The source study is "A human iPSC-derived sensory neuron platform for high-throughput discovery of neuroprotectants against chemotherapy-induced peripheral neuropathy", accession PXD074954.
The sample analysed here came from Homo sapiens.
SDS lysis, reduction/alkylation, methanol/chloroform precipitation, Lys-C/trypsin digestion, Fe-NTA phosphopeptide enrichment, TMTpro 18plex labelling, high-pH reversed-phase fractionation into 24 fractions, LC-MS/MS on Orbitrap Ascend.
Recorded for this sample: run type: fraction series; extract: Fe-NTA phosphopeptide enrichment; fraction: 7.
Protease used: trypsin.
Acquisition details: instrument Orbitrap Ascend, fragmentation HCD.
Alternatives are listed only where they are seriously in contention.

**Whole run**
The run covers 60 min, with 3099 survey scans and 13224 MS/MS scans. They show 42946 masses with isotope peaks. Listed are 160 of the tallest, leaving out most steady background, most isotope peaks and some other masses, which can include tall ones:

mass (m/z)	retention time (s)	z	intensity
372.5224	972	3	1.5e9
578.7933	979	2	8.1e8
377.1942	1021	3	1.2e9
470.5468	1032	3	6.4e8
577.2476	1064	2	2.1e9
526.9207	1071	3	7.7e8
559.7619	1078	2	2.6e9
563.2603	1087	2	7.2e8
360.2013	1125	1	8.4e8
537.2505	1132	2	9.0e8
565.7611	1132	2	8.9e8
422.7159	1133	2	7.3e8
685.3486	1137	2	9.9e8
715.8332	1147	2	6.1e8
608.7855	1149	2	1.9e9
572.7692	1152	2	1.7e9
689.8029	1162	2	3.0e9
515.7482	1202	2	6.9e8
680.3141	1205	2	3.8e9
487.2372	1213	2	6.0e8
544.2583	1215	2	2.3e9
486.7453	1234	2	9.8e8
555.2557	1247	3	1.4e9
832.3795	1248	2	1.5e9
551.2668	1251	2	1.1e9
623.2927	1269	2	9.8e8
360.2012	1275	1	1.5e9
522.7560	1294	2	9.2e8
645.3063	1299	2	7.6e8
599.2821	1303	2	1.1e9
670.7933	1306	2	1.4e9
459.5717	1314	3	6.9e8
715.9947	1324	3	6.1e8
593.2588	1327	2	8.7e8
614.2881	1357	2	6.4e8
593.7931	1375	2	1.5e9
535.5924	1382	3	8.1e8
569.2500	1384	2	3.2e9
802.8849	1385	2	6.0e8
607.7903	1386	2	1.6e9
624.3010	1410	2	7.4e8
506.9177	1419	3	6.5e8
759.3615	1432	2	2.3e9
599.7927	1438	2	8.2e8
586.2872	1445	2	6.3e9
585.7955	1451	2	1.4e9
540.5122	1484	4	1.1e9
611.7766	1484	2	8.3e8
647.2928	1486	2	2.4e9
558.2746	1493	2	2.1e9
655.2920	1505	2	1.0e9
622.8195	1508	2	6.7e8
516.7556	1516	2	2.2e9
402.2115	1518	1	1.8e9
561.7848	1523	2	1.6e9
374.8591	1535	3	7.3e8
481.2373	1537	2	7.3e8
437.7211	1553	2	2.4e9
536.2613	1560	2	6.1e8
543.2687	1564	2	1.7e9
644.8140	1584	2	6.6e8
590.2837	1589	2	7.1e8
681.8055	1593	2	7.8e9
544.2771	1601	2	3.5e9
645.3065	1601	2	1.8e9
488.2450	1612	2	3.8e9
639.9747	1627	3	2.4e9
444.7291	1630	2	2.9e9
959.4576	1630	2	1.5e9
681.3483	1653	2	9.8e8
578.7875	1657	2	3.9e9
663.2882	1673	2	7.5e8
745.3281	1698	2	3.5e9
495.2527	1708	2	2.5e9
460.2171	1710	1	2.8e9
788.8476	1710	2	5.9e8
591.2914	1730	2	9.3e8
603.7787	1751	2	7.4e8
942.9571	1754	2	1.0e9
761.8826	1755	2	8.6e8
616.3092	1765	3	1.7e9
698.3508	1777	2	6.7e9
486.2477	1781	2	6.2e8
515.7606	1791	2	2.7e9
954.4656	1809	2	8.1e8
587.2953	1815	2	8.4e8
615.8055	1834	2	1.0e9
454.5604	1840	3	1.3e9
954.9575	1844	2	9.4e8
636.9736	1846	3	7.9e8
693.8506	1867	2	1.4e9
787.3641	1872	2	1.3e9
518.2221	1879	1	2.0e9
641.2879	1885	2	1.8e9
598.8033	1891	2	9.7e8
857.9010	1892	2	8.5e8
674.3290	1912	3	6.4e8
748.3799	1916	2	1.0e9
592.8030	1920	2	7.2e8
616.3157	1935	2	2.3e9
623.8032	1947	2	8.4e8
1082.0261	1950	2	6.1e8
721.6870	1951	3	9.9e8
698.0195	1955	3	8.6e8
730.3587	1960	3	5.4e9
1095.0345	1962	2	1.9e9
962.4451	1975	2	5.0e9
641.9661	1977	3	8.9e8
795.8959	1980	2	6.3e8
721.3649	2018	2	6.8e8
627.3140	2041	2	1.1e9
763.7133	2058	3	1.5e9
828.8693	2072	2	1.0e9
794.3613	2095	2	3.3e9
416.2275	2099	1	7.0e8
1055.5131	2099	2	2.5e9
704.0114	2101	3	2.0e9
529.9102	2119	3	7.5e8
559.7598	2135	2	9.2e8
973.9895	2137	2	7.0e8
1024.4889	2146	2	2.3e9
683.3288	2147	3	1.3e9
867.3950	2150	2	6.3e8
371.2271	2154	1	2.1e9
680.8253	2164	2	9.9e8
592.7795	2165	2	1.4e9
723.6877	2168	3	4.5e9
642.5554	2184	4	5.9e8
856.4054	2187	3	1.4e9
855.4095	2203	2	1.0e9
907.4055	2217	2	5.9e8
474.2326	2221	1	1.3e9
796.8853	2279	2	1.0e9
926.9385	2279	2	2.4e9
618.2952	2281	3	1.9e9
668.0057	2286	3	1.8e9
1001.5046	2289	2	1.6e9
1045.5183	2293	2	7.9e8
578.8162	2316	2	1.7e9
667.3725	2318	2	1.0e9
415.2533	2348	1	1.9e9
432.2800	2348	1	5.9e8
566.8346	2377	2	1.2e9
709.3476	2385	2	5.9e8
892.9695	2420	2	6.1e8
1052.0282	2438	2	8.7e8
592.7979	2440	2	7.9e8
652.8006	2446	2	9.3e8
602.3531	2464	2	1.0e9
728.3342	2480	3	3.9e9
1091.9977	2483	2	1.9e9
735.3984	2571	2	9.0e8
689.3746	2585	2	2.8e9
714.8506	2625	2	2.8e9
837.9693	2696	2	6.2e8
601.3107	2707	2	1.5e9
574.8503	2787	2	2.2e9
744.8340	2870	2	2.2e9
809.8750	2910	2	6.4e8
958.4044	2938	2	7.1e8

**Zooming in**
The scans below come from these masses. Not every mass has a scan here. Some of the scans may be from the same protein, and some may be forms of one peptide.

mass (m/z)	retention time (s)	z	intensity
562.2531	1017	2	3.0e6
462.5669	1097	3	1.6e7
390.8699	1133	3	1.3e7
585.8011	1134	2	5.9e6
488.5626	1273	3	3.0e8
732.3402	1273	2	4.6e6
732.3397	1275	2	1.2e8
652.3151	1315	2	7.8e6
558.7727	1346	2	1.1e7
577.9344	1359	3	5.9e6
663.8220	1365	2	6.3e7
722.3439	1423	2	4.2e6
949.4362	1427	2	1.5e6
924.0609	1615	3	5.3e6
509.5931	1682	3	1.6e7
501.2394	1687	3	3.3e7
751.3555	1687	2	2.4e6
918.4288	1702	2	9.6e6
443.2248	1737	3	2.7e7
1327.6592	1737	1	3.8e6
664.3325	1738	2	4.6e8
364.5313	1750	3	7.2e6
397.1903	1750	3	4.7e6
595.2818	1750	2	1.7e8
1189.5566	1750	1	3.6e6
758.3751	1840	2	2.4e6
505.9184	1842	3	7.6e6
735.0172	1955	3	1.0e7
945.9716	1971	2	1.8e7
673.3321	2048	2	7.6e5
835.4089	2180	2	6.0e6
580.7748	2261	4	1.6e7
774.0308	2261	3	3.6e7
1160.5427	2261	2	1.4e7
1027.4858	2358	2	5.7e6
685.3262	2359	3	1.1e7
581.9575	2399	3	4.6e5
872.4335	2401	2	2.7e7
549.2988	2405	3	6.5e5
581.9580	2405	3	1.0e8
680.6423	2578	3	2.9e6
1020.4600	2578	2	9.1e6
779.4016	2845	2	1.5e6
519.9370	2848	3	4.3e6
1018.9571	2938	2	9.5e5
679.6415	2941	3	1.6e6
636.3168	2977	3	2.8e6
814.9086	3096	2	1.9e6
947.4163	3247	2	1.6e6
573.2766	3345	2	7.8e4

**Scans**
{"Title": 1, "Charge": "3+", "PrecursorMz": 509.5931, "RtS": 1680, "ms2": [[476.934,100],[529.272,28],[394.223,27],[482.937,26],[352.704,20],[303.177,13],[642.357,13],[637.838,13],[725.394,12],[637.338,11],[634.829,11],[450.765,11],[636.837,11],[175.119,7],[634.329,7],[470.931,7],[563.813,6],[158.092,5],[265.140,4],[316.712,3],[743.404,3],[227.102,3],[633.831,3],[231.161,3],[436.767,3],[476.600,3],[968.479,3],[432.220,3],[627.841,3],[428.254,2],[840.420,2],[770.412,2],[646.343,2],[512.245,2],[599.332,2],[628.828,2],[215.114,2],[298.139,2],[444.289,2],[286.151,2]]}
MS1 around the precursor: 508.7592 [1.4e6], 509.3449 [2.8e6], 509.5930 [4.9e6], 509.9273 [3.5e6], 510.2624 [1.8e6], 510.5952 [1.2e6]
Marked peaks: 175.12 (y1 +R), 303.18 (y3 +AG), 432.22 (y4 +E), 529.27 (y5 +P), 265.14 (y5 2+), 642.36 (y6 +L), 231.16 (b1 2+ +[+304.2071]-R), 352.70 (b3 2+ +QD), 158.09 (y1-NH3), 215.11 (y2-NH3), 286.15 (y3-NH3), 512.25 (y5-NH3), 725.39 (y7-H3PO4), 840.42 (y8-H3PO4), 968.48 (y9-H3PO4), 394.22 (b4-H3PO4 2+), 450.77 (b5-H3PO4 2+), 563.81 (b7-H3PO4 2+), 599.33 (b8-H3PO4 2+), 627.84 (b9-H3PO4 2+), 476.93 (parent-H3PO4 3+), 227.10 (int PE), 298.14 (int PEA)
Possible sequences:
#1 [+304.2071]-RQDT[+79.9663]LPEAGR, probability 99%
Protein: E3 ubiquitin-protein ligase RNF26 (RNF26, Q9BY78)

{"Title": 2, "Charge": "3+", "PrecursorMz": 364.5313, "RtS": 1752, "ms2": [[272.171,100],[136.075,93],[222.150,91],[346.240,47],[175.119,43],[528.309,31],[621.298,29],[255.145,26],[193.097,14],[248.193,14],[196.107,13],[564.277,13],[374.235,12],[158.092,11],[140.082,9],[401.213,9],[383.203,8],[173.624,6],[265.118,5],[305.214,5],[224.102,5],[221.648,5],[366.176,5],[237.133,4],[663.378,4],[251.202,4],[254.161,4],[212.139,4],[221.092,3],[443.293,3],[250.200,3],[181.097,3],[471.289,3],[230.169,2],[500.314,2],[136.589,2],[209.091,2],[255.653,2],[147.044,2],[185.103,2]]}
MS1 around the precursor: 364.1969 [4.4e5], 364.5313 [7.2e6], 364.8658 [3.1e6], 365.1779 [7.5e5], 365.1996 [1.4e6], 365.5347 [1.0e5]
Marked peaks: 175.12 (y1 +R), 272.17 (y2 +P), 136.59 (y2 2+), 401.21 (y3 +E), 564.28 (y4 +Y), 621.30 (y5 +G), 374.24 (b1 +[+304.2071]-S[-18.0106]), 471.29 (b2 +P), 528.31 (b3 +G), 158.09 (y1-NH3), 254.16 (y2-H2O), 255.15 (y2-NH3), 383.20 (y3-H2O), 346.24 (a1), 443.29 (a2), 500.31 (a3), 193.10 (int GY-CO), 221.09 (int GY), 136.08 (imm Y), 305.21 (whole tag)
Possible sequences:
#1 [+304.2071]-S[-18.0106]PGYEPR, probability 90%
Protein: Zinc finger protein 768 (ZNF768, Q9H5H4)

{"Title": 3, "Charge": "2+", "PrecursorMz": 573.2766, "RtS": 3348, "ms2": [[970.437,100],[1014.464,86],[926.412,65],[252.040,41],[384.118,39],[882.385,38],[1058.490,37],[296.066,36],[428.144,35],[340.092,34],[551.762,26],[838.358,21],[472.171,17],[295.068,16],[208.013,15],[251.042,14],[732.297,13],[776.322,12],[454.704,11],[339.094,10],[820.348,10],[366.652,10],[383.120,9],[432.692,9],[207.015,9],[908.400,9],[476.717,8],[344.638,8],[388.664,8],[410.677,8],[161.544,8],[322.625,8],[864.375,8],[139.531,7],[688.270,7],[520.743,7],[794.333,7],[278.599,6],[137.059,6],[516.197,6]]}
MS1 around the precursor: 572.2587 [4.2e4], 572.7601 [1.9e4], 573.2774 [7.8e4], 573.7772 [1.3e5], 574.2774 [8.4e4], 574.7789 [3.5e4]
Marked peaks: no ion series assigned
Possible sequences: not identified

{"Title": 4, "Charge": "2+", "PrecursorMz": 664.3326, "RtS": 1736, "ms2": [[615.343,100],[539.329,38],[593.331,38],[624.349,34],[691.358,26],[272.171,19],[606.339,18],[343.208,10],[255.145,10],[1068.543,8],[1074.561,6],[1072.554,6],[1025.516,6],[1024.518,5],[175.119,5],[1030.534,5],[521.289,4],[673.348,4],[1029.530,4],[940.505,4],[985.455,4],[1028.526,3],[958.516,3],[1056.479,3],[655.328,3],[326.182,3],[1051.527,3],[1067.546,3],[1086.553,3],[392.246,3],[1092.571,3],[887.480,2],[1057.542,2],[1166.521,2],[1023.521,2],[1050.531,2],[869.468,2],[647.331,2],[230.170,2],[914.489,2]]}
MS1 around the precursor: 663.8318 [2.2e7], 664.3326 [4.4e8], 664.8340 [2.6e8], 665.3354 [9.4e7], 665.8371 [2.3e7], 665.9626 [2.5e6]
Marked peaks: 175.12 (y1 +R), 272.17 (y2 +P), 343.21 (y3 +A), 539.33 (y5 +PV), 392.25 (b1 +[+304.2071]-S), 521.29 (b2 +E), 985.46 (b6), 255.15 (y2-NH3), 326.18 (y3-NH3), 691.36 (b4-H3PO4), 887.48 (b6-H3PO4), 958.52 (b7-H3PO4), 615.34 (parent-H3PO4 2+), 655.33 (parent-H2O 2+)
Possible sequences:
#1 [+304.2071]-SETS[+79.9663]PVAPR, probability 90%
#2 [+304.2071]-SET[+79.9663]SPVAPR, probability 5%
Protein: Rap guanine nucleotide exchange factor 2 (RAPGEF2, Q9Y4G8)

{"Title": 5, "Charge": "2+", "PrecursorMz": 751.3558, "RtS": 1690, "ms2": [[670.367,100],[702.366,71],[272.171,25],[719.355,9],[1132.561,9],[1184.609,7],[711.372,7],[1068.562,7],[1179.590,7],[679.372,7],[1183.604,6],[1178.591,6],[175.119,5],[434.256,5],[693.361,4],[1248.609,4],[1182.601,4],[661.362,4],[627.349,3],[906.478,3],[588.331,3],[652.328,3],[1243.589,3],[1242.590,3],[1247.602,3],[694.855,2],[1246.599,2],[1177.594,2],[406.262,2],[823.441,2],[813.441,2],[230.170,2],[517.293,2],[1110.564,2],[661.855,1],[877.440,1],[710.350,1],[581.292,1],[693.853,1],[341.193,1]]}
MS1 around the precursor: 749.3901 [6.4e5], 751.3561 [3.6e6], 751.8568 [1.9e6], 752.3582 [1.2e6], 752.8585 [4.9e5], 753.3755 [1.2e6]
Marked peaks: 175.12 (y1 +R), 272.17 (y2 +P), 434.26 (b1 +[+304.2071]-E), 581.29 (b2 +M[+15.9949]), 652.33 (b3 +A), 877.44 (b5 +PQ), 341.19 (y3-H3PO4), 823.44 (y8-H3PO4), 517.29 (b2-CH4SO), 588.33 (b3-CH4SO), 813.44 (b5-CH4SO), 1132.56 (b8-H3PO4), 406.26 (a1), 702.37 (parent-H3PO4 2+), 719.36 (parent-CH4SO 2+)
Possible sequences:
#1 [+304.2071]-EM[+15.9949]APQSVS[+79.9663]PR, probability 95%
Protein: Prospero homeobox protein 1 (PROX1, Q92786)

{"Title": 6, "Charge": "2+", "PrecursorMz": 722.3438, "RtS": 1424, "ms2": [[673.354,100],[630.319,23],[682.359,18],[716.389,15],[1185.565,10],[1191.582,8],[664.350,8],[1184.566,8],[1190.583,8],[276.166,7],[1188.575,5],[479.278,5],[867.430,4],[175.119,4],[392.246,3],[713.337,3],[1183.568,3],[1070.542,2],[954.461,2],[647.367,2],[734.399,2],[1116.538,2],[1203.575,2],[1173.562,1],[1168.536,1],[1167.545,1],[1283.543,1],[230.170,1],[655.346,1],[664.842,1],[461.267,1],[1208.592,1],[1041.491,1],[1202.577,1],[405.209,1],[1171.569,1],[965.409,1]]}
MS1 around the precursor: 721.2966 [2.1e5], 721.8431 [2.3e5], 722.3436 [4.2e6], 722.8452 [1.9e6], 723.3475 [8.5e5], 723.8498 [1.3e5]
Marked peaks: 175.12 (y1 +R), 276.17 (y2 +T), 405.21 (y3 +E), 630.32 (y5 +PQ), 965.41 (y8 +PAS[+79.9663]), 392.25 (b1 +[+304.2071]-S), 479.28 (b2 +S), 647.37 (b4 +PA), 867.43 (y8-H3PO4), 954.46 (y9-H3PO4), 461.27 (b2-H2O), 716.39 (b5-H3PO4), 1070.54 (b8-H3PO4), 673.35 (parent-H3PO4 2+), 713.34 (parent-H2O 2+)
Possible sequences:
#1 [+304.2071]-SSPAS[+79.9663]PQETR, probability 99%
Protein: Sorbin and SH3 domain-containing protein 1 (SORBS1, Q9BX66)

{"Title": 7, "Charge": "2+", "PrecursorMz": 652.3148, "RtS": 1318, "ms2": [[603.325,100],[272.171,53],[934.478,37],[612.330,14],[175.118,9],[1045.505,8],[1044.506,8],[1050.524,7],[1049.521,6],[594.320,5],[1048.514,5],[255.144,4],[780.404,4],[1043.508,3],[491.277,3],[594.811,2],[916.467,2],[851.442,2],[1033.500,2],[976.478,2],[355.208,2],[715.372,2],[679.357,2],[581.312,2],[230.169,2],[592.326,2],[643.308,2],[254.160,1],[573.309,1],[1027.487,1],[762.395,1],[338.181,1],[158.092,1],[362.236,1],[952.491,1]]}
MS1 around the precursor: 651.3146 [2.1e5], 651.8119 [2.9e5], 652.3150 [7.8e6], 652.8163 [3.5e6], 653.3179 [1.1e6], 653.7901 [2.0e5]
Marked peaks: 175.12 (y1 +R), 272.17 (y2 +P), 362.24 (b1 +[+304.2071]-G), 491.28 (b2 +E), 592.33 (b3 +T), 679.36 (b4 +S), 780.40 (b5 +T), 851.44 (b6 +A), 158.09 (y1-NH3), 254.16 (y2-H2O), 255.14 (y2-NH3), 355.21 (y3-H3PO4), 715.37 (y7-H3PO4), 762.40 (b5-H2O), 934.48 (b7-H3PO4), 603.33 (parent-H3PO4 2+), 643.31 (parent-H2O 2+)
Possible sequences:
#1 [+304.2071]-GETSTAT[+79.9663]PR, probability 99%
Protein: Axin-1 (AXIN1, O15169)

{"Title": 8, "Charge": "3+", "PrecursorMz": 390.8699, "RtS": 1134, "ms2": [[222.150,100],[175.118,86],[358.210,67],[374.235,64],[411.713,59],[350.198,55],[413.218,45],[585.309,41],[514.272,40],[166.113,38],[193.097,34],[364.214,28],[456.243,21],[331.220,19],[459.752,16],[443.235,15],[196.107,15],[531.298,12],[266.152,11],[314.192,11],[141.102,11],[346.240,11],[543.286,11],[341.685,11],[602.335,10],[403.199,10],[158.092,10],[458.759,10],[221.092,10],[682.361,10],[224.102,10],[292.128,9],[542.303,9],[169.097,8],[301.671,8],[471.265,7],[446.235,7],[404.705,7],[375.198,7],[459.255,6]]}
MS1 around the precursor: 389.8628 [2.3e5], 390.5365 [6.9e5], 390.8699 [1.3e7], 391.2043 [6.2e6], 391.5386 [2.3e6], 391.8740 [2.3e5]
Marked peaks: 175.12 (y1 +R), 331.22 (y2 +R), 166.11 (y2 2+), 531.30 (y4 +AE), 266.15 (y4 2+), 602.34 (y5 +A), 301.67 (y5 2+), 350.20 (y6 2+ +P), 158.09 (y1-NH3), 314.19 (y2-NH3), 443.24 (y3-NH3), 514.27 (y4-NH3), 585.31 (y5-NH3), 682.36 (y6-NH3), 341.69 (y6-NH3 2+), 358.21 (parent-H3PO4 3+), 141.10 (int PA-CO), 169.10 (int PA)
Possible sequences:
#1 [+304.2071]-S[+79.9663]PAAERR, probability 99%
Protein: FERM, ARHGEF and pleckstrin domain-containing protein 2 (FARP2, O94887)

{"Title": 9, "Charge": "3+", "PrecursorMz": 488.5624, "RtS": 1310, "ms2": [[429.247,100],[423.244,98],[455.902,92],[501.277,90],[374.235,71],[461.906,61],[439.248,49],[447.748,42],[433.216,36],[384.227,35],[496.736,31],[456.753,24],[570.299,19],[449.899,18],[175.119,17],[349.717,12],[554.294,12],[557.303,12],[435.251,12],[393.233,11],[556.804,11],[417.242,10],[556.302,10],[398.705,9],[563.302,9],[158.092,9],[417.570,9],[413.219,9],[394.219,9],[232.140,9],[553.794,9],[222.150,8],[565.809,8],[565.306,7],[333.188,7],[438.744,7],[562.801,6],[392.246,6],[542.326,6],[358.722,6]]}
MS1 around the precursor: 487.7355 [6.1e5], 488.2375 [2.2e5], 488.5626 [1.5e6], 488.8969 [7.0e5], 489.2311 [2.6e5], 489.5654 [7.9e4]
Marked peaks: 175.12 (y1 +R), 232.14 (y2 +G), 333.19 (y3 +T), 501.28 (y5 +PA), 496.74 (y9 2+), 398.71 (b4 2+), 158.09 (y1-NH3), 570.30 (y6-H3PO4), 447.75 (y9-H3PO4 2+), 542.33 (b3-H3PO4), 349.72 (b4-H3PO4 2+), 433.22 (b5-H3PO4 2+), 455.90 (parent-H3PO4 3+)
Possible sequences:
#1 [+304.2071]-S[+79.9663]PARS[+79.9663]PATGR, probability 99%
Protein: Hepatic and glial cell adhesion molecule (HEPACAM, Q14CZ8)

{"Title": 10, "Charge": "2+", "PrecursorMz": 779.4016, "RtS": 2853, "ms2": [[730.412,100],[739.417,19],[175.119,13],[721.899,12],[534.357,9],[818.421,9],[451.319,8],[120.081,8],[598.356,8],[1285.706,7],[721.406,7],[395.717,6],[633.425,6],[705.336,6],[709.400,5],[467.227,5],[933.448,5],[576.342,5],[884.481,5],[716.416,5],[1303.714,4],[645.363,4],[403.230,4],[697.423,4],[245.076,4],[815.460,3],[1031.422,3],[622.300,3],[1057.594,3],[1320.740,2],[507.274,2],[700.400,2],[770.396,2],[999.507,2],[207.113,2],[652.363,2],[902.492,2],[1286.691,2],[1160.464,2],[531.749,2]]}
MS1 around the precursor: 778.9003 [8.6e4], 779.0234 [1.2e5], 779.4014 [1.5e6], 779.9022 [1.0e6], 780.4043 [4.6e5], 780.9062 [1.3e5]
Marked peaks: 175.12 (y1 +R), 403.23 (y3 +LD), 815.46 (y7), 576.34 (b2 +[+304.2071]-RD), 884.48 (y8-H3PO4), 999.51 (y9-H3PO4), 645.36 (b3-H3PO4), 1057.59 (b7-H3PO4), 1285.71 (b9-H3PO4), 730.41 (parent-H3PO4 2+), 770.40 (parent-H2O 2+)
Possible sequences:
#1 [+304.2071]-RDS[+79.9663]IVAELDR, probability 99%
Protein: Coatomer subunit epsilon (COPE, O14579)

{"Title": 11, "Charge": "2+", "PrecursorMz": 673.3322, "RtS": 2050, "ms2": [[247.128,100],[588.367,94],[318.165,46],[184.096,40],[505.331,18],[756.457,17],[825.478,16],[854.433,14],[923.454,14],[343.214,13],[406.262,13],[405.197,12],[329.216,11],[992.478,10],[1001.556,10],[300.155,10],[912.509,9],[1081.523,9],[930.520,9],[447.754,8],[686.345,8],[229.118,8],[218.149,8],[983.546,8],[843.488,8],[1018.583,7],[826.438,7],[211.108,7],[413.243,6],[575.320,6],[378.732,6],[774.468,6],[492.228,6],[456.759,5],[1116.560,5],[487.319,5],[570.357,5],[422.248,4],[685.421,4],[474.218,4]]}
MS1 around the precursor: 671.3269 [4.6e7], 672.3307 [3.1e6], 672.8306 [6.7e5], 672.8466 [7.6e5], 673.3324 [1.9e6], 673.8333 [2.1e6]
Marked peaks: 247.13 (y2 +DI), 505.33 (b2 +[+304.2071]-IS), 686.35 (b3 +T[+79.9663]), 229.12 (y2-H2O), 487.32 (b2-H2O), 588.37 (b3-H3PO4), 1001.56 (b7-H3PO4), 1081.52 (b7-H2O)
Possible sequences:
#1 [+304.2071]-IST[+79.9663]EINGDI, probability 75%
#2 [+304.2071]-IS[+79.9663]TEINGDI, probability 15%
Protein: DNA damage-regulated autophagy modulator protein 1 (DRAM1, Q8N682)

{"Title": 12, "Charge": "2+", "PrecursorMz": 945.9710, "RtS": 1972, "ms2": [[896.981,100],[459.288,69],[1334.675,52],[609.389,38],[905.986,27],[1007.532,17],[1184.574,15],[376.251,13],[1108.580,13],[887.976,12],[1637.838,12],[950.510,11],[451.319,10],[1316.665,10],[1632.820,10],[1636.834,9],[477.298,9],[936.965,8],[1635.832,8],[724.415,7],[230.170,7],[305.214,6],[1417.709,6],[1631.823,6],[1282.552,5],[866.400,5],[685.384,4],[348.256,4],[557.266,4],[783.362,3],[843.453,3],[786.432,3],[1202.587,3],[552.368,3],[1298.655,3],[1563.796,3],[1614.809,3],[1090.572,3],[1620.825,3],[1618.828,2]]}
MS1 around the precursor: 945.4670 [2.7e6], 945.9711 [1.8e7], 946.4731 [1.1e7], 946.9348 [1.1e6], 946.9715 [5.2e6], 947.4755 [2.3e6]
Marked peaks: 451.32 (y1 +K[+304.2071]), 376.25 (b1 +[+304.2071]-A), 477.30 (b2 +T), 1202.59 (b9), 1090.57 (y8-H3PO4), 1316.67 (y10-H3PO4), 1417.71 (y11-H3PO4), 459.29 (b2-H2O), 685.38 (b4-H2O), 786.43 (b5-H2O), 843.45 (b6-H2O), 1184.57 (b9-H2O), 348.26 (a1), 896.98 (parent-H3PO4 2+), 936.97 (parent-H2O 2+), 305.21 (whole tag)
Possible sequences:
#1 [+304.2071]-ATPETGPEN[+0.9840]GT[+79.9663]K[+304.2071], probability 20%
#2 [+304.2071]-AT[+79.9663]PETGPENGTK[+304.2071] picked at isotope +1, probability 10%
Protein: Uncharacterized protein C14orf93 (C14orf93, Q9H972), if the peptide is right

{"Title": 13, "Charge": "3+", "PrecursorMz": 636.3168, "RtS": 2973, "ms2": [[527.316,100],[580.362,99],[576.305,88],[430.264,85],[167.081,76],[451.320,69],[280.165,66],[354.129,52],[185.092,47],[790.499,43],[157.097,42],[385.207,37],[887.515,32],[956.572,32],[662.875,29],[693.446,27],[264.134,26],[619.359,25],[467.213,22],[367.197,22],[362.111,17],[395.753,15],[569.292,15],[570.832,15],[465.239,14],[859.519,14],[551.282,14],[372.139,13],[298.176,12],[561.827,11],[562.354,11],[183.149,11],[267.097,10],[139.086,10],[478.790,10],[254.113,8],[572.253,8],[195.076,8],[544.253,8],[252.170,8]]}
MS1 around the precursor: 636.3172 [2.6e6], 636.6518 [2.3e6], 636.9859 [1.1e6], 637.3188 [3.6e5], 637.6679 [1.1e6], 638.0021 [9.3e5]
Marked peaks: no ion series assigned
Possible sequences: unidentified

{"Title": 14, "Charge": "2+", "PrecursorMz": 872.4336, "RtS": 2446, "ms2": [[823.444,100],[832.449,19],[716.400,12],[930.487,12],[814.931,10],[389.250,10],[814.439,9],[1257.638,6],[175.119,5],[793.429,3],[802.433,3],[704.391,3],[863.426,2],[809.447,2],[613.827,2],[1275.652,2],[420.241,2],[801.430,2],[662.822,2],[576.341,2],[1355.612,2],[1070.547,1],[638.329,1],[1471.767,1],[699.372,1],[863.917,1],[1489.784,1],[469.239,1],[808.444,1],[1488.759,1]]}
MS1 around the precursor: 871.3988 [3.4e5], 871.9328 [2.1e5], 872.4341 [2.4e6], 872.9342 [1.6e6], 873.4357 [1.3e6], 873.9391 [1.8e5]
Marked peaks: 175.12 (y1 +R), 389.25 (y3 +LT), 704.39 (y6 +SLD), 930.49 (y8 +PE), 420.24 (b1 +[+304.2071]-D), 576.34 (b2 +R), 1355.61 (b9), 1070.55 (y10-H3PO4), 613.83 (y11-H3PO4 2+), 716.40 (b4-H3PO4), 1257.64 (b9-H3PO4), 1471.77 (b11-H3PO4), 823.44 (parent-H3PO4 2+), 863.43 (parent-H2O 2+), 863.92 (parent-NH3 2+)
Possible sequences:
#1 [+304.2071]-DRAS[+79.9663]PESLDLTR, probability 99%
Protein: Prospero homeobox protein 1 (PROX1, Q92786)

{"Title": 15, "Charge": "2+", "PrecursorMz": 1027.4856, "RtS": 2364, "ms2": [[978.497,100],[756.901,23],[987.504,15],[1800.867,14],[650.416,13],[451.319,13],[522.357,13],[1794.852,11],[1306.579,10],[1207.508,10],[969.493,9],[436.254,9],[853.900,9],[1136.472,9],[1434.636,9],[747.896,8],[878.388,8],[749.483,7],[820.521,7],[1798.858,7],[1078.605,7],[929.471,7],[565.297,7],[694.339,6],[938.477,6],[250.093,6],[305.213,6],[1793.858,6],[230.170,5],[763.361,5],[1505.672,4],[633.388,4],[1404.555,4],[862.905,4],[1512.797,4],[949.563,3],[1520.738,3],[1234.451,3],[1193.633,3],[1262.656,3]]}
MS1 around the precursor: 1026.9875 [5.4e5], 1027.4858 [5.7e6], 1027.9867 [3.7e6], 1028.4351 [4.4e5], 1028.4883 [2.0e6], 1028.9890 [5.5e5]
Marked peaks: 451.32 (y1 +K[+304.2071]), 522.36 (y2 +A), 650.42 (y3 +Q), 749.48 (y4 +V), 820.52 (y5 +A), 949.56 (y6 +E), 1078.61 (y7 +E), 1193.63 (y8 +D), 436.25 (b1 +[+304.2071]-M), 565.30 (b2 +E), 694.34 (b3 +E), 1234.45 (b7), 1404.56 (b9 +AV), 633.39 (y3-NH3), 1262.66 (y9-H3PO4), 1520.74 (y11-H3PO4), 763.36 (b4-H3PO4), 878.39 (b5-H3PO4), 1136.47 (b7-H3PO4), 1207.51 (b8-H3PO4), 1306.58 (b9-H3PO4), 1434.64 (b10-H3PO4), 1505.67 (b11-H3PO4), 978.50 (parent-H3PO4 2+), 305.21 (whole tag)
Possible sequences:
#1 [+304.2071]-MEES[+79.9663]DEEAVQAK[+304.2071], probability 99%
Protein: Lysine-specific demethylase 2A (KDM2A, Q9Y2K7)

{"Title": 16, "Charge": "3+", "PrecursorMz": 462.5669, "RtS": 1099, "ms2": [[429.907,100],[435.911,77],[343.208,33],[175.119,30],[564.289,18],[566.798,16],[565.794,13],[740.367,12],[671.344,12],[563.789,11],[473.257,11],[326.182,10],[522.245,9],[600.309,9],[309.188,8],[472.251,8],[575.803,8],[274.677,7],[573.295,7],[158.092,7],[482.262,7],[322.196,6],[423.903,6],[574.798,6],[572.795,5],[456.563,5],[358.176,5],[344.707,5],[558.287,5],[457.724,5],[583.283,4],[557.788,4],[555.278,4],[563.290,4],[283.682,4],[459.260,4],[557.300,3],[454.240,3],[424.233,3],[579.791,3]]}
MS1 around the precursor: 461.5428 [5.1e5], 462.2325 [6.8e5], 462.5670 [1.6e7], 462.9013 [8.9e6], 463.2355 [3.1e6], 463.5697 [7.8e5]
Marked peaks: 175.12 (y1 +R), 343.21 (y3 +PA), 472.25 (y4 +E), 600.31 (y5 +Q), 671.34 (y6 +A), 274.68 (b2 2+ +[+304.2071]-SR), 358.18 (b3 2+ +S[+79.9663]), 457.72 (b5 2+ +AQ), 522.25 (b6 2+ +E), 158.09 (y1-NH3), 326.18 (y3-NH3), 454.24 (y4-H2O), 583.28 (y5-NH3), 740.37 (y7-H3PO4), 309.19 (b3-H3PO4 2+), 344.71 (b4-H3PO4 2+), 473.26 (b6-H3PO4 2+), 557.30 (b8-H3PO4 2+), 429.91 (parent-H3PO4 3+), 456.56 (parent-H2O 3+)
Possible sequences:
#1 [+304.2071]-SRS[+79.9663]AQEPAR, probability 95%
Protein: DnaJ homolog subfamily B member 1 (DNAJB1, P25685)

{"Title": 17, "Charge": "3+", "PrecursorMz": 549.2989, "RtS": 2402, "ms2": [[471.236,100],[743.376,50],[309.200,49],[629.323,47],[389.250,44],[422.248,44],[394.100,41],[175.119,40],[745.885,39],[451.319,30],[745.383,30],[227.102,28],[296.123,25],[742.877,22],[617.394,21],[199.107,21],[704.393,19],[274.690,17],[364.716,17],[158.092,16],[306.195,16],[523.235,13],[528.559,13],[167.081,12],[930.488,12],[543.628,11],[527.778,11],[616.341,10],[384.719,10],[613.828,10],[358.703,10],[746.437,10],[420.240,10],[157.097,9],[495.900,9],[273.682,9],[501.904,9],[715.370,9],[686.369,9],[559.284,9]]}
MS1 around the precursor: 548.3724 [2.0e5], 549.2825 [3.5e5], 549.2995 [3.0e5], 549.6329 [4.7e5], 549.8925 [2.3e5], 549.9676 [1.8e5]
Marked peaks: 175.12 (y1 +R), 389.25 (y3 +LT), 704.39 (y6 +SLD), 930.49 (y8 +PE), 613.83 (y11 2+ +RAS[-18.0106]), 420.24 (b1 +[+304.2071]-D), 358.70 (b4 2+ +RAS[-18.0106]), 629.32 (b9 2+), 158.09 (y1-NH3), 543.63 (parent-NH3 3+), 296.12 (int S[-18.0106]PE)
Possible sequences:
#1 [+304.2071]-DRAS[-18.0106]PESLDLTR, probability 40%
Protein: Prospero homeobox protein 1 (PROX1, Q92786), if the peptide is right

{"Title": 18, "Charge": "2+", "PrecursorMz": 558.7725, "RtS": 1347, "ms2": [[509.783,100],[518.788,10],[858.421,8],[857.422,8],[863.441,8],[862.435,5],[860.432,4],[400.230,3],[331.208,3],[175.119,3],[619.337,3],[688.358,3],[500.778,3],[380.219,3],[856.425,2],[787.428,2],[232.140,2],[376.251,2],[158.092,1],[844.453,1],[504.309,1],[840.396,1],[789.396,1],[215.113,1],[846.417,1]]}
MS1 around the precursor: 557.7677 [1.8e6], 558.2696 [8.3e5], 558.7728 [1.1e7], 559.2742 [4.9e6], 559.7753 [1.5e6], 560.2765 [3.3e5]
Marked peaks: 175.12 (y1 +R), 232.14 (y2 +G), 331.21 (y3 +V), 376.25 (b1 +[+304.2071]-A), 504.31 (b2 +Q), 619.34 (b3 +D), 158.09 (y1-NH3), 215.11 (y2-NH3), 400.23 (y4-H3PO4), 688.36 (b4-H3PO4), 787.43 (b5-H3PO4), 844.45 (b6-H3PO4), 509.78 (parent-H3PO4 2+)
Possible sequences:
#1 [+304.2071]-AQDS[+79.9663]VGR, probability 99%
Protein: Prospero homeobox protein 1 (PROX1, Q92786)

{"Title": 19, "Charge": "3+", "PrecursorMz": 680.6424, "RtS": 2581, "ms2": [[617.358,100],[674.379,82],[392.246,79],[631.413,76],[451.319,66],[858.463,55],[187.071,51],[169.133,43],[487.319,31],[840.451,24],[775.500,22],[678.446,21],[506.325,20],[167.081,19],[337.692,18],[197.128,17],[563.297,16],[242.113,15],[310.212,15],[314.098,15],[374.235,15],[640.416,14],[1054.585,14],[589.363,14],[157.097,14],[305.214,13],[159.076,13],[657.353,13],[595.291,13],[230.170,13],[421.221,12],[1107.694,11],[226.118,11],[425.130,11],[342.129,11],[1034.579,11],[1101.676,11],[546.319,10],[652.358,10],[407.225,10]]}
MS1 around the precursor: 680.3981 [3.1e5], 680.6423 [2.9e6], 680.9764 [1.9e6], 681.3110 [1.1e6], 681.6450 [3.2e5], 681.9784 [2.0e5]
Marked peaks: 392.25 (b1 +[+304.2071]-S), 617.36 (b3 +PQ), 674.38 (b4 +G), 858.46 (b6 +PS), 1054.59 (b8 +PV), 187.07 (y2-H2O), 657.35 (b4-NH3), 840.45 (b6-H2O), 589.36 (a3), 169.13 (int PV-CO), 197.13 (int PV), 226.12 (int PQ), 242.11 (int GPS), 310.21 (int PVL), 305.21 (whole tag)
Possible sequences:
#1 [+304.2071]-SPQGPSPVLAEDS[+79.9663]EGEG, probability 90%
Protein: Cell cycle checkpoint control protein RAD9A (RAD9A, Q99638)

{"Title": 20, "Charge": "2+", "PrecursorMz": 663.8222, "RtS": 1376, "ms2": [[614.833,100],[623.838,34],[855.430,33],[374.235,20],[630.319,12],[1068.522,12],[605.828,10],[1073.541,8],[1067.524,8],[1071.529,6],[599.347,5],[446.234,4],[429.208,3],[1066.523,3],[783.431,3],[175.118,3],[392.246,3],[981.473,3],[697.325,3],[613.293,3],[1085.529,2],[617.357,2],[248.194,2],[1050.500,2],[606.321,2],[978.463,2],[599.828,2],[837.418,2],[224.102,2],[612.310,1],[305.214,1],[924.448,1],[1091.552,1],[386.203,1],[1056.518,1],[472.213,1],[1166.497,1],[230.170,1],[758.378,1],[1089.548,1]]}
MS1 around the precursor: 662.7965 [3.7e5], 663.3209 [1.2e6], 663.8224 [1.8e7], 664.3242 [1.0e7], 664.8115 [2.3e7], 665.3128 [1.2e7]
Marked peaks: 175.12 (y1 +R), 446.23 (y4 +PSS), 630.32 (y6 +PS), 758.38 (y7 +Q), 855.43 (y8 +P), 472.21 (b1 +[+304.2071]-S[+79.9663]), 697.33 (b3 +PQ), 978.46 (b6 +PSP), 429.21 (y4-NH3), 612.31 (y6-H2O), 613.29 (y6-NH3), 837.42 (y8-H2O), 599.35 (b3-H3PO4), 783.43 (b5-H3PO4), 614.83 (parent-H3PO4 2+), 305.21 (whole tag)
Possible sequences:
#1 [+304.2071]-S[+79.9663]PQPSPSSR, probability 99%
Protein: FERM, ARHGEF and pleckstrin domain-containing protein 2 (FARP2, O94887)

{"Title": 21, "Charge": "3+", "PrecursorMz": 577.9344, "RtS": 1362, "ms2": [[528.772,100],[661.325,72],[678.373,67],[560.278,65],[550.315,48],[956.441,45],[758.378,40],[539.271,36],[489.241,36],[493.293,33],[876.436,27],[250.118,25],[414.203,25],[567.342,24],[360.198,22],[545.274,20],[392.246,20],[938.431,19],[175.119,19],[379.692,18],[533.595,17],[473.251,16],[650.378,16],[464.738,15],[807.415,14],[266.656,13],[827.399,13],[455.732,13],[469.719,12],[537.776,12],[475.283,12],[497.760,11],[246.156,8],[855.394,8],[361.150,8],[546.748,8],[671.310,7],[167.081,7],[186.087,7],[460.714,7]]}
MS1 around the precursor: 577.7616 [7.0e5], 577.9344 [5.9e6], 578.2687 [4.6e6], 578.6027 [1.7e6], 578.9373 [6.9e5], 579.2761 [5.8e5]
Marked peaks: 175.12 (y1 +R), 246.16 (y2 +A), 360.20 (y3 +N), 489.24 (y4 +E), 560.28 (y5 +A), 661.33 (y6 +T), 758.38 (y7 +P), 379.69 (y7 2+), 392.25 (b1 +[+304.2071]-S), 493.29 (b2 +T), 550.32 (b3 +G), 678.37 (b4 +Q), 807.42 (b5 +E), 827.40 (y8-H3PO4), 414.20 (y8-H3PO4 2+), 956.44 (y9-H3PO4), 475.28 (b2-H2O), 876.44 (b6-H3PO4), 650.38 (a4), 545.27 (parent-H3PO4 3+), 186.09 (int GQ)
Possible sequences:
#1 [+304.2071]-STGQES[+79.9663]PTAENAR, probability 99%
Protein: Ribosomal biogenesis protein LAS1L (LAS1L, Q9Y4W2)

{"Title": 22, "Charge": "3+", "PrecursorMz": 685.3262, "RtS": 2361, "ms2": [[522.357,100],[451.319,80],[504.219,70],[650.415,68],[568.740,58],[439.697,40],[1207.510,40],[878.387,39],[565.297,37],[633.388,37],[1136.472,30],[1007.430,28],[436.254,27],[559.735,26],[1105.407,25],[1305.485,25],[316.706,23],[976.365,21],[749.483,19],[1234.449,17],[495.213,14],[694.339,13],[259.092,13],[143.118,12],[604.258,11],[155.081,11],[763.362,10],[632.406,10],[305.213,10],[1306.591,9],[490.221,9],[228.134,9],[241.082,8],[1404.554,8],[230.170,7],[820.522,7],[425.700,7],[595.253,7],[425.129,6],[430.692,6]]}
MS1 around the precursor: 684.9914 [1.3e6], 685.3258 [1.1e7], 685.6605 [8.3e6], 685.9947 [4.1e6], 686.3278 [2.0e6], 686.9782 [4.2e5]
The same neutral mass as scan 15, at another charge and at about the same time. The peaks in common include that scan's b3, b7, b9, y1, y2, y3, y4 and y5.
Marked peaks: 451.32 (y1 +K[+304.2071]), 522.36 (y2 +A), 650.42 (y3 +Q), 749.48 (y4 +V), 820.52 (y5 +A), 436.25 (b1 +[+304.2071]-M), 565.30 (b2 +E), 694.34 (b3 +E), 976.37 (b5 +S[+79.9663]D), 1105.41 (b6 +E), 1234.45 (b7 +E), 1305.49 (b8 +A), 1404.55 (b9 +V), 632.41 (y3-H2O), 633.39 (y3-NH3), 763.36 (b4-H3PO4), 878.39 (b5-H3PO4), 1007.43 (b6-H3PO4), 1136.47 (b7-H3PO4), 1207.51 (b8-H3PO4), 228.13 (int VQ), 241.08 (int EE-H2O), 259.09 (int EE), 305.21 (whole tag)
Possible sequences:
#1 [+304.2071]-MEES[+79.9663]DEEAVQAK[+304.2071], probability 99%
Protein: Lysine-specific demethylase 2A (KDM2A, Q9Y2K7)

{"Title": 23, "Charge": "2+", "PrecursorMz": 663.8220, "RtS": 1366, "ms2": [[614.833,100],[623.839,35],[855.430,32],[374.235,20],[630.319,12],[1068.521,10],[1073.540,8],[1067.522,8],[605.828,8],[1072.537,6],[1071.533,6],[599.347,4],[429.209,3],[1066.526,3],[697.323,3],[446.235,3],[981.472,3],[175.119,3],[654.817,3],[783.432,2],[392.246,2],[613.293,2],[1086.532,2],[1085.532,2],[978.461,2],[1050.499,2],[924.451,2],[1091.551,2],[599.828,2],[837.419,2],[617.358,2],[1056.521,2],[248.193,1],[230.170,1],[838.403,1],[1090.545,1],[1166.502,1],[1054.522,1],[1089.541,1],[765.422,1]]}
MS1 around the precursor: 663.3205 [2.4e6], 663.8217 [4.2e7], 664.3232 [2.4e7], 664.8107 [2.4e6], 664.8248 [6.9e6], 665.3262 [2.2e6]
The same precursor as scan 20 and at about the same time. Shared peaks include that scan's b3, b6, y1, y4, y6 and y8.
Marked peaks: 175.12 (y1 +R), 446.24 (y4 +PSS), 630.32 (y6 +PS), 855.43 (y8 +PQ), 697.32 (b3 +[+304.2071]-S[+79.9663]PQ), 978.46 (b6 +PSP), 429.21 (y4-NH3), 613.29 (y6-NH3), 837.42 (y8-H2O), 838.40 (y8-NH3), 599.35 (b3-H3PO4), 783.43 (b5-H3PO4), 614.83 (parent-H3PO4 2+), 654.82 (parent-H2O 2+)
Possible sequences:
#1 [+304.2071]-S[+79.9663]PQPSPSSR, probability 99%
Protein: FERM, ARHGEF and pleckstrin domain-containing protein 2 (FARP2, O94887)

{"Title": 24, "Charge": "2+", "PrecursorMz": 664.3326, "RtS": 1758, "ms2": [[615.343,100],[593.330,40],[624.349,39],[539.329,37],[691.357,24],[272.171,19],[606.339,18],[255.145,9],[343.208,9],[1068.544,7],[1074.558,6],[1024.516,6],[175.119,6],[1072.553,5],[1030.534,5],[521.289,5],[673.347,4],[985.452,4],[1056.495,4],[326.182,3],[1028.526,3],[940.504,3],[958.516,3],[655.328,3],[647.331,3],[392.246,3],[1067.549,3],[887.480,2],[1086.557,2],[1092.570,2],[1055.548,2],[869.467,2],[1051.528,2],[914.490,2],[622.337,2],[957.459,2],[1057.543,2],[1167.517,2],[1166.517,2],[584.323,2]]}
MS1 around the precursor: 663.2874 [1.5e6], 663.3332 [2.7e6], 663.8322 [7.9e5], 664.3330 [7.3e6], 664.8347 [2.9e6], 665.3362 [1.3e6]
Same precursor as scan 4 and at about the same time. The peaks in common include scan 4's b1, b2, b6, y1, y2, y3 and y5.
Marked peaks: 175.12 (y1 +R), 272.17 (y2 +P), 343.21 (y3 +A), 539.33 (y5 +PV), 392.25 (b1 +[+304.2071]-S), 521.29 (b2 +E), 622.34 (b3 +T), 985.45 (b6 +S[+79.9663]PV), 1056.50 (b7 +A), 255.15 (y2-NH3), 326.18 (y3-NH3), 691.36 (b4-H3PO4), 887.48 (b6-H3PO4), 958.52 (b7-H3PO4), 957.46 (a6), 615.34 (parent-H3PO4 2+), 655.33 (parent-H2O 2+)
Possible sequences:
#1 [+304.2071]-SETS[+79.9663]PVAPR, probability 99%
Protein: Rap guanine nucleotide exchange factor 2 (RAPGEF2, Q9Y4G8)

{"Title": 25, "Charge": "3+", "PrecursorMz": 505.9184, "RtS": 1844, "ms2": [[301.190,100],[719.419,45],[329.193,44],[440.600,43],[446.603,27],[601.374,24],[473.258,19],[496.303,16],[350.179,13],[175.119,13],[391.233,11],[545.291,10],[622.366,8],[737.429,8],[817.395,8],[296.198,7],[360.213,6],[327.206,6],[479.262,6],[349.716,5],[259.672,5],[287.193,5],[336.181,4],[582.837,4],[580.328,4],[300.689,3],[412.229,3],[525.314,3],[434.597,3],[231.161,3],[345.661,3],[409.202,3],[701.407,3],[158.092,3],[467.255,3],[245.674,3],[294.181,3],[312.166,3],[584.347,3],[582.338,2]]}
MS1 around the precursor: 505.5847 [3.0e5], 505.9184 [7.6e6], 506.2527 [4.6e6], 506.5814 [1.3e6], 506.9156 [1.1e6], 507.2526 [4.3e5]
Marked peaks: 175.12 (y1 +R), 329.19 (y3 +PG), 817.40 (y7), 409.20 (y7 2+), 231.16 (b1 2+ +[+304.2071]-R), 259.67 (b2 2+ +G), 350.18 (b3 2+ +T[+79.9663]), 158.09 (y1-NH3), 312.17 (y3-NH3), 412.23 (y4-H3PO4), 525.31 (y5-H3PO4), 622.37 (y6-H3PO4), 719.42 (y7-H3PO4), 360.21 (y7-H3PO4 2+), 601.37 (b3-H3PO4), 301.19 (b3-H3PO4 2+), 349.72 (b4-H3PO4 2+), 545.29 (b7-H3PO4 2+), 473.26 (parent-H3PO4 3+)
Possible sequences:
#1 [+304.2071]-RGT[+79.9663]PPLT[+79.9663]PGR, probability 99%
Protein: Potassium/sodium hyperpolarization-activated cyclic nucleotide-gated channel 4 (HCN4, Q9Y3Q4)

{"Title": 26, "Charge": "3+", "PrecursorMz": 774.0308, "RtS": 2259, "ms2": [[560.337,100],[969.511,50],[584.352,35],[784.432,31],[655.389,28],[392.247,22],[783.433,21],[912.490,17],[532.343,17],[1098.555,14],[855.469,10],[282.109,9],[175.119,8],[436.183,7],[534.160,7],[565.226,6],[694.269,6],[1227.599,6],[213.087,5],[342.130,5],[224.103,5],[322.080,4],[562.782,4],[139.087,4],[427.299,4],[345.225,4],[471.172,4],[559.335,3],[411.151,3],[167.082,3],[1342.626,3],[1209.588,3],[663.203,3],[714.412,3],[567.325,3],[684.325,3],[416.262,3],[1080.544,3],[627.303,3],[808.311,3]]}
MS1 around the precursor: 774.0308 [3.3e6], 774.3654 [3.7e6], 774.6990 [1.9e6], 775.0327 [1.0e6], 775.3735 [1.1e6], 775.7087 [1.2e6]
Marked peaks: 175.12 (y1 +R), 345.23 (y3 +GI), 416.26 (y4 +A), 584.35 (y6 +PA), 655.39 (y7 +A), 784.43 (y8 +E), 855.47 (y9 +A), 912.49 (y10 +G), 969.51 (y11 +G), 1098.56 (y12 +E), 1227.60 (y13 +E), 1342.63 (y14 +D), 392.25 (b1 +[+304.2071]-S), 560.34 (b3 +PA), 714.41 (b5 +PG), 567.33 (y6-NH3), 1080.54 (y12-H2O), 1209.59 (y13-H2O), 783.43 (b6-H3PO4), 532.34 (a3), 213.09 (int PD), 322.08 (int PGS[+79.9663]), 342.13 (int PDE), 471.17 (int PDEE), 534.16 (int PGS[+79.9663]PD), 663.20 (int PGS[+79.9663]PDE)
Possible sequences:
#1 [+304.2071]-SPAPGS[+79.9663]PDEEGGAEAPAAGIR, probability 99%
Protein: Synemin (SYNM, O15061)

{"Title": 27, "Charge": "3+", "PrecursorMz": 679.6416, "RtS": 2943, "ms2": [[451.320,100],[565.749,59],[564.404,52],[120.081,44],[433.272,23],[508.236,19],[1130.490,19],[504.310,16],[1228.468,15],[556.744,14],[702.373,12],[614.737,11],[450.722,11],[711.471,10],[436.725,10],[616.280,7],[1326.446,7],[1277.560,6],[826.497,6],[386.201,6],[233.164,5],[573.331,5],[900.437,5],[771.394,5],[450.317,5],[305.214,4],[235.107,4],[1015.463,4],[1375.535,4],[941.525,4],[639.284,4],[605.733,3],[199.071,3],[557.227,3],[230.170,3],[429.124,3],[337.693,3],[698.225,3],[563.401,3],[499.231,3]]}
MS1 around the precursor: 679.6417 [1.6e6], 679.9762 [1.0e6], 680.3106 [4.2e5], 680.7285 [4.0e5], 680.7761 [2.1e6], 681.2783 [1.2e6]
Marked peaks: 451.32 (y1 +K[+304.2071]), 564.40 (y2 +I), 711.47 (y3 +F), 826.50 (y4 +D), 941.53 (y5 +D), 433.27 (b1 +[+304.2071]-Q), 504.31 (b2 +A), 1326.45 (b8), 573.33 (b3-H3PO4), 702.37 (b4-H3PO4), 1228.47 (b8-H3PO4), 1375.54 (b9-H3PO4), 120.08 (imm F), 305.21 (whole tag)
Possible sequences:
#1 [+304.2071]-QAS[+79.9663]ES[+79.9663]EDDFIK[+304.2071], probability 99%
Protein: Ubinuclein-1 (UBN1, Q9NPG3)

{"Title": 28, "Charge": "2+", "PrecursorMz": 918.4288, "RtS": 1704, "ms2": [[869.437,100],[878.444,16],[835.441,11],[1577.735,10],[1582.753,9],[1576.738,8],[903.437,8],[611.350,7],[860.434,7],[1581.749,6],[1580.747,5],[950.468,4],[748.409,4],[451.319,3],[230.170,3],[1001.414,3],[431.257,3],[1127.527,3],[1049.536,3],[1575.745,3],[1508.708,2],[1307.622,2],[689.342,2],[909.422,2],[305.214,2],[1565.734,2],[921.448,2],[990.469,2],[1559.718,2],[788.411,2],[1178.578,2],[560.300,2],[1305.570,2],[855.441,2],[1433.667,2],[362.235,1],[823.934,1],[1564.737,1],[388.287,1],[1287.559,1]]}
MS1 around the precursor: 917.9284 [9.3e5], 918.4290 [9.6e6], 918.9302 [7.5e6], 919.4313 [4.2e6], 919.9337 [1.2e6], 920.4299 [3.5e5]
Marked peaks: 451.32 (y1 +K[+304.2071]), 611.35 (y2 +C[+57.0215]), 748.41 (y3 +H), 835.44 (y4 +S), 950.47 (y5 +D), 1049.54 (y6 +V), 1178.58 (y7 +E), 1307.62 (y8 +E), 362.24 (b1 +[+304.2071]-G), 1001.41 (b6), 431.26 (b2-H3PO4), 560.30 (b3-H3PO4), 689.34 (b4-H3PO4), 788.41 (b5-H3PO4), 903.44 (b6-H3PO4), 990.47 (b7-H3PO4), 1127.53 (b8-H3PO4), 1287.56 (b9-H3PO4), 869.44 (parent-H3PO4 2+), 909.42 (parent-H2O 2+), 305.21 (whole tag)
Possible sequences:
#1 [+304.2071]-GS[+79.9663]EEVDSHC[+57.0215]K[+304.2071], probability 99%
Protein: Ribosomal biogenesis protein LAS1L (LAS1L, Q9Y4W2)

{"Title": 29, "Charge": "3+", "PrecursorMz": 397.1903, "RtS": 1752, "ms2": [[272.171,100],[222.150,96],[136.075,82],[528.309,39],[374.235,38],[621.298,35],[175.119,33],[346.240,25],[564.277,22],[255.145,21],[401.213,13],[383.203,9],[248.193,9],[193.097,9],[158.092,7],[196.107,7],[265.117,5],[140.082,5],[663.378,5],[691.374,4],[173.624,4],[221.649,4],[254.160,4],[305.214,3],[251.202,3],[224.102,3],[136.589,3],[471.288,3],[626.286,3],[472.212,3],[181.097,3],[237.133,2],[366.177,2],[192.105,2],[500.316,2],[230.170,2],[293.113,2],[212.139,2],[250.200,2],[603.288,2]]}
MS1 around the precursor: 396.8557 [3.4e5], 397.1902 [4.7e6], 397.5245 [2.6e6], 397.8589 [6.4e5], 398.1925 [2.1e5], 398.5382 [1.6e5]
Compared with scan 2, this peptide measures about 97.98 Da heavier. The peaks in common include that scan's y1, y2, y2 2+, y3, y4 and y5. Shifted by that mass: scan 2's b1 to 472.21, b3 to 626.29.
Marked peaks: 175.12 (y1 +R), 272.17 (y2 +P), 136.59 (y2 2+), 401.21 (y3 +E), 564.28 (y4 +Y), 621.30 (y5 +G), 472.21 (b1 +[+304.2071]-S[+79.9663]), 626.29 (b3 +PG), 158.09 (y1-NH3), 254.16 (y2-H2O), 255.15 (y2-NH3), 383.20 (y3-H2O), 192.11 (y3-H2O 2+), 603.29 (y5-H2O), 471.29 (b2-H3PO4), 528.31 (b3-H3PO4), 691.37 (b4-H3PO4), 265.12 (int YE-CO), 293.11 (int YE), 136.08 (imm Y), 305.21 (whole tag)
Possible sequences:
#1 [+304.2071]-S[+79.9663]PGYEPR, probability 99%
Protein: Zinc finger protein 768 (ZNF768, Q9H5H4)

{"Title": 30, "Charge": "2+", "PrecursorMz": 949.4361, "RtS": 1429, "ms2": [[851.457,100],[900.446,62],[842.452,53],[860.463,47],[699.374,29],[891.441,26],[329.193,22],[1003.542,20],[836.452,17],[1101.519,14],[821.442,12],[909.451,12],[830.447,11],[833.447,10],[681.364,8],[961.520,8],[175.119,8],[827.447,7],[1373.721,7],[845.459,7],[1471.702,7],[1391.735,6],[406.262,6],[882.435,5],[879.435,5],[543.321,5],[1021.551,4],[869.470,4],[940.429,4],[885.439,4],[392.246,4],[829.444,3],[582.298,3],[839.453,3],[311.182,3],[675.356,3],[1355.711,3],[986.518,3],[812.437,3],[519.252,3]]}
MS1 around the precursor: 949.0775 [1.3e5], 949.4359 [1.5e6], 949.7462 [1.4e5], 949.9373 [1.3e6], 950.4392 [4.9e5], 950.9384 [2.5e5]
Marked peaks: 175.12 (y1 +R), 329.19 (y3 +PG), 1101.52 (y10), 406.26 (b1 +[+304.2071]-T), 543.32 (b2 +H), 311.18 (y3-H2O), 582.30 (y6-H3PO4), 1003.54 (y10-H3PO4), 699.37 (b4-H3PO4), 1471.70 (b11-H3PO4), 900.45 (parent-H3PO4 2+), 940.43 (parent-H2O 2+)
Possible sequences:
#1 [+304.2071]-THSS[+79.9663]PPRAPSS[+79.9663]PGR, probability 80%
Protein: Hepatic and glial cell adhesion molecule (HEPACAM, Q14CZ8), if the peptide is right

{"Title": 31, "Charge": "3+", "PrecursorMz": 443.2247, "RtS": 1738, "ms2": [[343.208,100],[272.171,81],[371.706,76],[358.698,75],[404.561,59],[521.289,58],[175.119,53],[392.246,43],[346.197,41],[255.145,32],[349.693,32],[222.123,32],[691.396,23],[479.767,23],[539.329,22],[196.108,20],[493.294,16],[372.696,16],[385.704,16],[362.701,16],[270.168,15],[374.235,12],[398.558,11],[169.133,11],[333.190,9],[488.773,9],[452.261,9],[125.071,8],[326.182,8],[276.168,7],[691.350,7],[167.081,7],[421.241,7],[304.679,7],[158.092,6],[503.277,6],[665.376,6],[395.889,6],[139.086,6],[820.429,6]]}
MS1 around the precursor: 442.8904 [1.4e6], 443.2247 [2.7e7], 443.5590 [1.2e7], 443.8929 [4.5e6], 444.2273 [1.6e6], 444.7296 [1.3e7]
Same neutral mass as scan 4, in a different charge state and at about the same time. Recurring here: that scan's b1, b2, y1, y2, y3 and y5.
Marked peaks: 175.12 (y1 +R), 272.17 (y2 +P), 343.21 (y3 +A), 539.33 (y5 +PV), 270.17 (y5 2+), 392.25 (b1 +[+304.2071]-S), 521.29 (b2 +E), 158.09 (y1-NH3), 255.15 (y2-NH3), 326.18 (y3-NH3), 304.68 (y6-H3PO4 2+), 503.28 (b2-H2O), 691.35 (b4-H3PO4), 493.29 (a2)
Possible sequences:
#1 [+304.2071]-SETS[+79.9663]PVAPR, probability 95%
#2 [+304.2071]-SET[+79.9663]SPVAPR, probability 5%
Protein: Rap guanine nucleotide exchange factor 2 (RAPGEF2, Q9Y4G8)

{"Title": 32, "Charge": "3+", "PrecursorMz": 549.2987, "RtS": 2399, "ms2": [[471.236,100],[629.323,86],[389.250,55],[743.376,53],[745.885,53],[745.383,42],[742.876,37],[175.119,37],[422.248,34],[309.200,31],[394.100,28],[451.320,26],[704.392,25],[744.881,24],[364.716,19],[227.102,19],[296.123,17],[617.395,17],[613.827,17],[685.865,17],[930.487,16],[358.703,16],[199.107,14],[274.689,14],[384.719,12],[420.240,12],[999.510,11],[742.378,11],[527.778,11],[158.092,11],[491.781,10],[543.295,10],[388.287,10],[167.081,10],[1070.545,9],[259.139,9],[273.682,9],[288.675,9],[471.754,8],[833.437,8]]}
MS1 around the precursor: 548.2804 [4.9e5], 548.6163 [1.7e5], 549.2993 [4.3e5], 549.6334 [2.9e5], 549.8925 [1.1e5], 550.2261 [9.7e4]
Relative to scan 14, the neutral mass is about 97.98 Da lighter. The peaks in common include scan 14's b1, y1, y3, y6 and y8.
Marked peaks: 175.12 (y1 +R), 389.25 (y3 +LT), 704.39 (y6 +SLD), 833.44 (y7 +E), 930.49 (y8 +P), 999.51 (y9 +S[-18.0106]), 1070.55 (y10 +A), 613.83 (y11 2+ +R), 420.24 (b1 +[+304.2071]-D), 288.68 (b2 2+ +R), 358.70 (b4 2+ +AS[-18.0106]), 471.75 (b6 2+ +PE), 629.32 (b9 2+ +SLD), 685.87 (b10 2+ +L), 158.09 (y1-NH3), 259.14 (y2-NH3), 543.30 (parent-H2O 3+), 296.12 (int S[-18.0106]PE)
Possible sequences:
#1 [+304.2071]-DRAS[-18.0106]PESLDLTR, probability 90%
Protein: Prospero homeobox protein 1 (PROX1, Q92786)

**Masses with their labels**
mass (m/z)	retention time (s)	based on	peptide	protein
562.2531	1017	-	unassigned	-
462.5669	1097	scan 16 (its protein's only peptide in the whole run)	[+304.2071]-SRS[+79.9663]AQEPAR	DNAJB1 (rests on one peptide)
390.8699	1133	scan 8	[+304.2071]-S[+79.9663]PAAERR	FARP2
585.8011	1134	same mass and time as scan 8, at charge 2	[+304.2071]-S[+79.9663]PAAERR	FARP2
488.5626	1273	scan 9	[+304.2071]-S[+79.9663]PARS[+79.9663]PATGR	HEPACAM
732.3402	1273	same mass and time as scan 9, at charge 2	[+304.2071]-S[+79.9663]PARS[+79.9663]PATGR	HEPACAM
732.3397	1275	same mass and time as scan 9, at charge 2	[+304.2071]-S[+79.9663]PARS[+79.9663]PATGR	HEPACAM
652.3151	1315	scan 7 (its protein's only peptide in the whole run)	[+304.2071]-GETSTAT[+79.9663]PR	AXIN1 (rests on one peptide)
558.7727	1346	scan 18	[+304.2071]-AQDS[+79.9663]VGR	PROX1
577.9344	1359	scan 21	[+304.2071]-STGQES[+79.9663]PTAENAR	LAS1L
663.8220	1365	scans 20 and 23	[+304.2071]-S[+79.9663]PQPSPSSR	FARP2
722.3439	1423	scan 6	[+304.2071]-SSPAS[+79.9663]PQETR	SORBS1
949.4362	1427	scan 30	[+304.2071]-THSS[+79.9663]PPRAPSS[+79.9663]PGR (uncertain)	HEPACAM, if the peptide is right
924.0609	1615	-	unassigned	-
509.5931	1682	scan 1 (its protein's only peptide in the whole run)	[+304.2071]-RQDT[+79.9663]LPEAGR	RNF26 (rests on one peptide)
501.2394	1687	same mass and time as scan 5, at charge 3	[+304.2071]-EM[+15.9949]APQSVS[+79.9663]PR	PROX1
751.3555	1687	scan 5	[+304.2071]-EM[+15.9949]APQSVS[+79.9663]PR	PROX1
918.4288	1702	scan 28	[+304.2071]-GS[+79.9663]EEVDSHC[+57.0215]K[+304.2071]	LAS1L
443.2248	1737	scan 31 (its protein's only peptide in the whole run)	[+304.2071]-SETS[+79.9663]PVAPR (site uncertain)	RAPGEF2 (rests on one peptide)
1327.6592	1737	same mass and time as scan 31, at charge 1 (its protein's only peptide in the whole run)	[+304.2071]-SETS[+79.9663]PVAPR (site uncertain)	RAPGEF2 (rests on one peptide)
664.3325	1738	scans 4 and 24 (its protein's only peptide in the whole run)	[+304.2071]-SETS[+79.9663]PVAPR	RAPGEF2 (rests on one peptide)
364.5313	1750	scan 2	[+304.2071]-S[-18.0106]PGYEPR	ZNF768
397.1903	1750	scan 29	[+304.2071]-S[+79.9663]PGYEPR	ZNF768
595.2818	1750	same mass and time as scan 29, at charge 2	[+304.2071]-S[+79.9663]PGYEPR	ZNF768
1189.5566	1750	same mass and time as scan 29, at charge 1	[+304.2071]-S[+79.9663]PGYEPR	ZNF768
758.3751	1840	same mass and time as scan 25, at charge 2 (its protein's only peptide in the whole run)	[+304.2071]-RGT[+79.9663]PPLT[+79.9663]PGR	HCN4 (rests on one peptide)
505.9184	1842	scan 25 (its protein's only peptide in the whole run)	[+304.2071]-RGT[+79.9663]PPLT[+79.9663]PGR	HCN4 (rests on one peptide)
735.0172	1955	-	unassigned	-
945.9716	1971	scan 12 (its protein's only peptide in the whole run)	[+304.2071]-ATPETGPEN[+0.9840]GT[+79.9663]K[+304.2071] (only a guess)	C14orf93, if the peptide is right (rests on one peptide)
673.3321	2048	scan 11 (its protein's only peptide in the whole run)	[+304.2071]-IST[+79.9663]EINGDI (site uncertain)	DRAM1 (rests on one peptide)
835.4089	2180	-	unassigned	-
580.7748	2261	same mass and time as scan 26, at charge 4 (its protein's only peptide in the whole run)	[+304.2071]-SPAPGS[+79.9663]PDEEGGAEAPAAGIR	SYNM (rests on one peptide)
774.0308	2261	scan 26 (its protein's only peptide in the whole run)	[+304.2071]-SPAPGS[+79.9663]PDEEGGAEAPAAGIR	SYNM (rests on one peptide)
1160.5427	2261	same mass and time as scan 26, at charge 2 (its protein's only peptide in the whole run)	[+304.2071]-SPAPGS[+79.9663]PDEEGGAEAPAAGIR	SYNM (rests on one peptide)
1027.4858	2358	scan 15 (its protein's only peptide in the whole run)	[+304.2071]-MEES[+79.9663]DEEAVQAK[+304.2071]	KDM2A (rests on one peptide)
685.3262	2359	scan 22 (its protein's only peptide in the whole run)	[+304.2071]-MEES[+79.9663]DEEAVQAK[+304.2071]	KDM2A (rests on one peptide)
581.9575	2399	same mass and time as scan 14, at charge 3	[+304.2071]-DRAS[+79.9663]PESLDLTR	PROX1
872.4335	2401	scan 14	[+304.2071]-DRAS[+79.9663]PESLDLTR	PROX1
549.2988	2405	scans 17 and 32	[+304.2071]-DRAS[-18.0106]PESLDLTR	PROX1
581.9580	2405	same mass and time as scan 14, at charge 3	[+304.2071]-DRAS[+79.9663]PESLDLTR	PROX1
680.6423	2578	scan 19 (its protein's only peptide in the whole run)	[+304.2071]-SPQGPSPVLAEDS[+79.9663]EGEG	RAD9A (rests on one peptide)
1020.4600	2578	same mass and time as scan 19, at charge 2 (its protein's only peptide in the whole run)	[+304.2071]-SPQGPSPVLAEDS[+79.9663]EGEG	RAD9A (rests on one peptide)
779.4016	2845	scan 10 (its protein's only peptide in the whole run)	[+304.2071]-RDS[+79.9663]IVAELDR	COPE (rests on one peptide)
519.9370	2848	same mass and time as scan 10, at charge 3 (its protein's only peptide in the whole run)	[+304.2071]-RDS[+79.9663]IVAELDR	COPE (rests on one peptide)
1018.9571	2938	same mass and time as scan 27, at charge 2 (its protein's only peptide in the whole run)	[+304.2071]-QAS[+79.9663]ES[+79.9663]EDDFIK[+304.2071]	UBN1 (rests on one peptide)
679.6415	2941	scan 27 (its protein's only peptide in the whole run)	[+304.2071]-QAS[+79.9663]ES[+79.9663]EDDFIK[+304.2071]	UBN1 (rests on one peptide)
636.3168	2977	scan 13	unassigned	-
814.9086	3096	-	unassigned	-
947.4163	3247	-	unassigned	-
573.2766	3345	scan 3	unassigned	-

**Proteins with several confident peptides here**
- Scans 5, 14, 18 and 32: 3 peptides of Prospero homeobox protein 1 (PROX1, Q92786). These scans cover residues 192-201, 288-294 and 508-519 of its 737 residues. Scan 17 may belong here too.
- Scans 8, 20 and 23: 2 peptides of FERM, ARHGEF and pleckstrin domain-containing protein 2 (FARP2, O94887). These scans cover residues 439-445 and 476-484 of its 1054 residues.
- Scans 21 and 28: 2 peptides of Ribosomal biogenesis protein LAS1L (LAS1L, Q9Y4W2). These scans cover residues 248-257 and 612-624 of its 734 residues.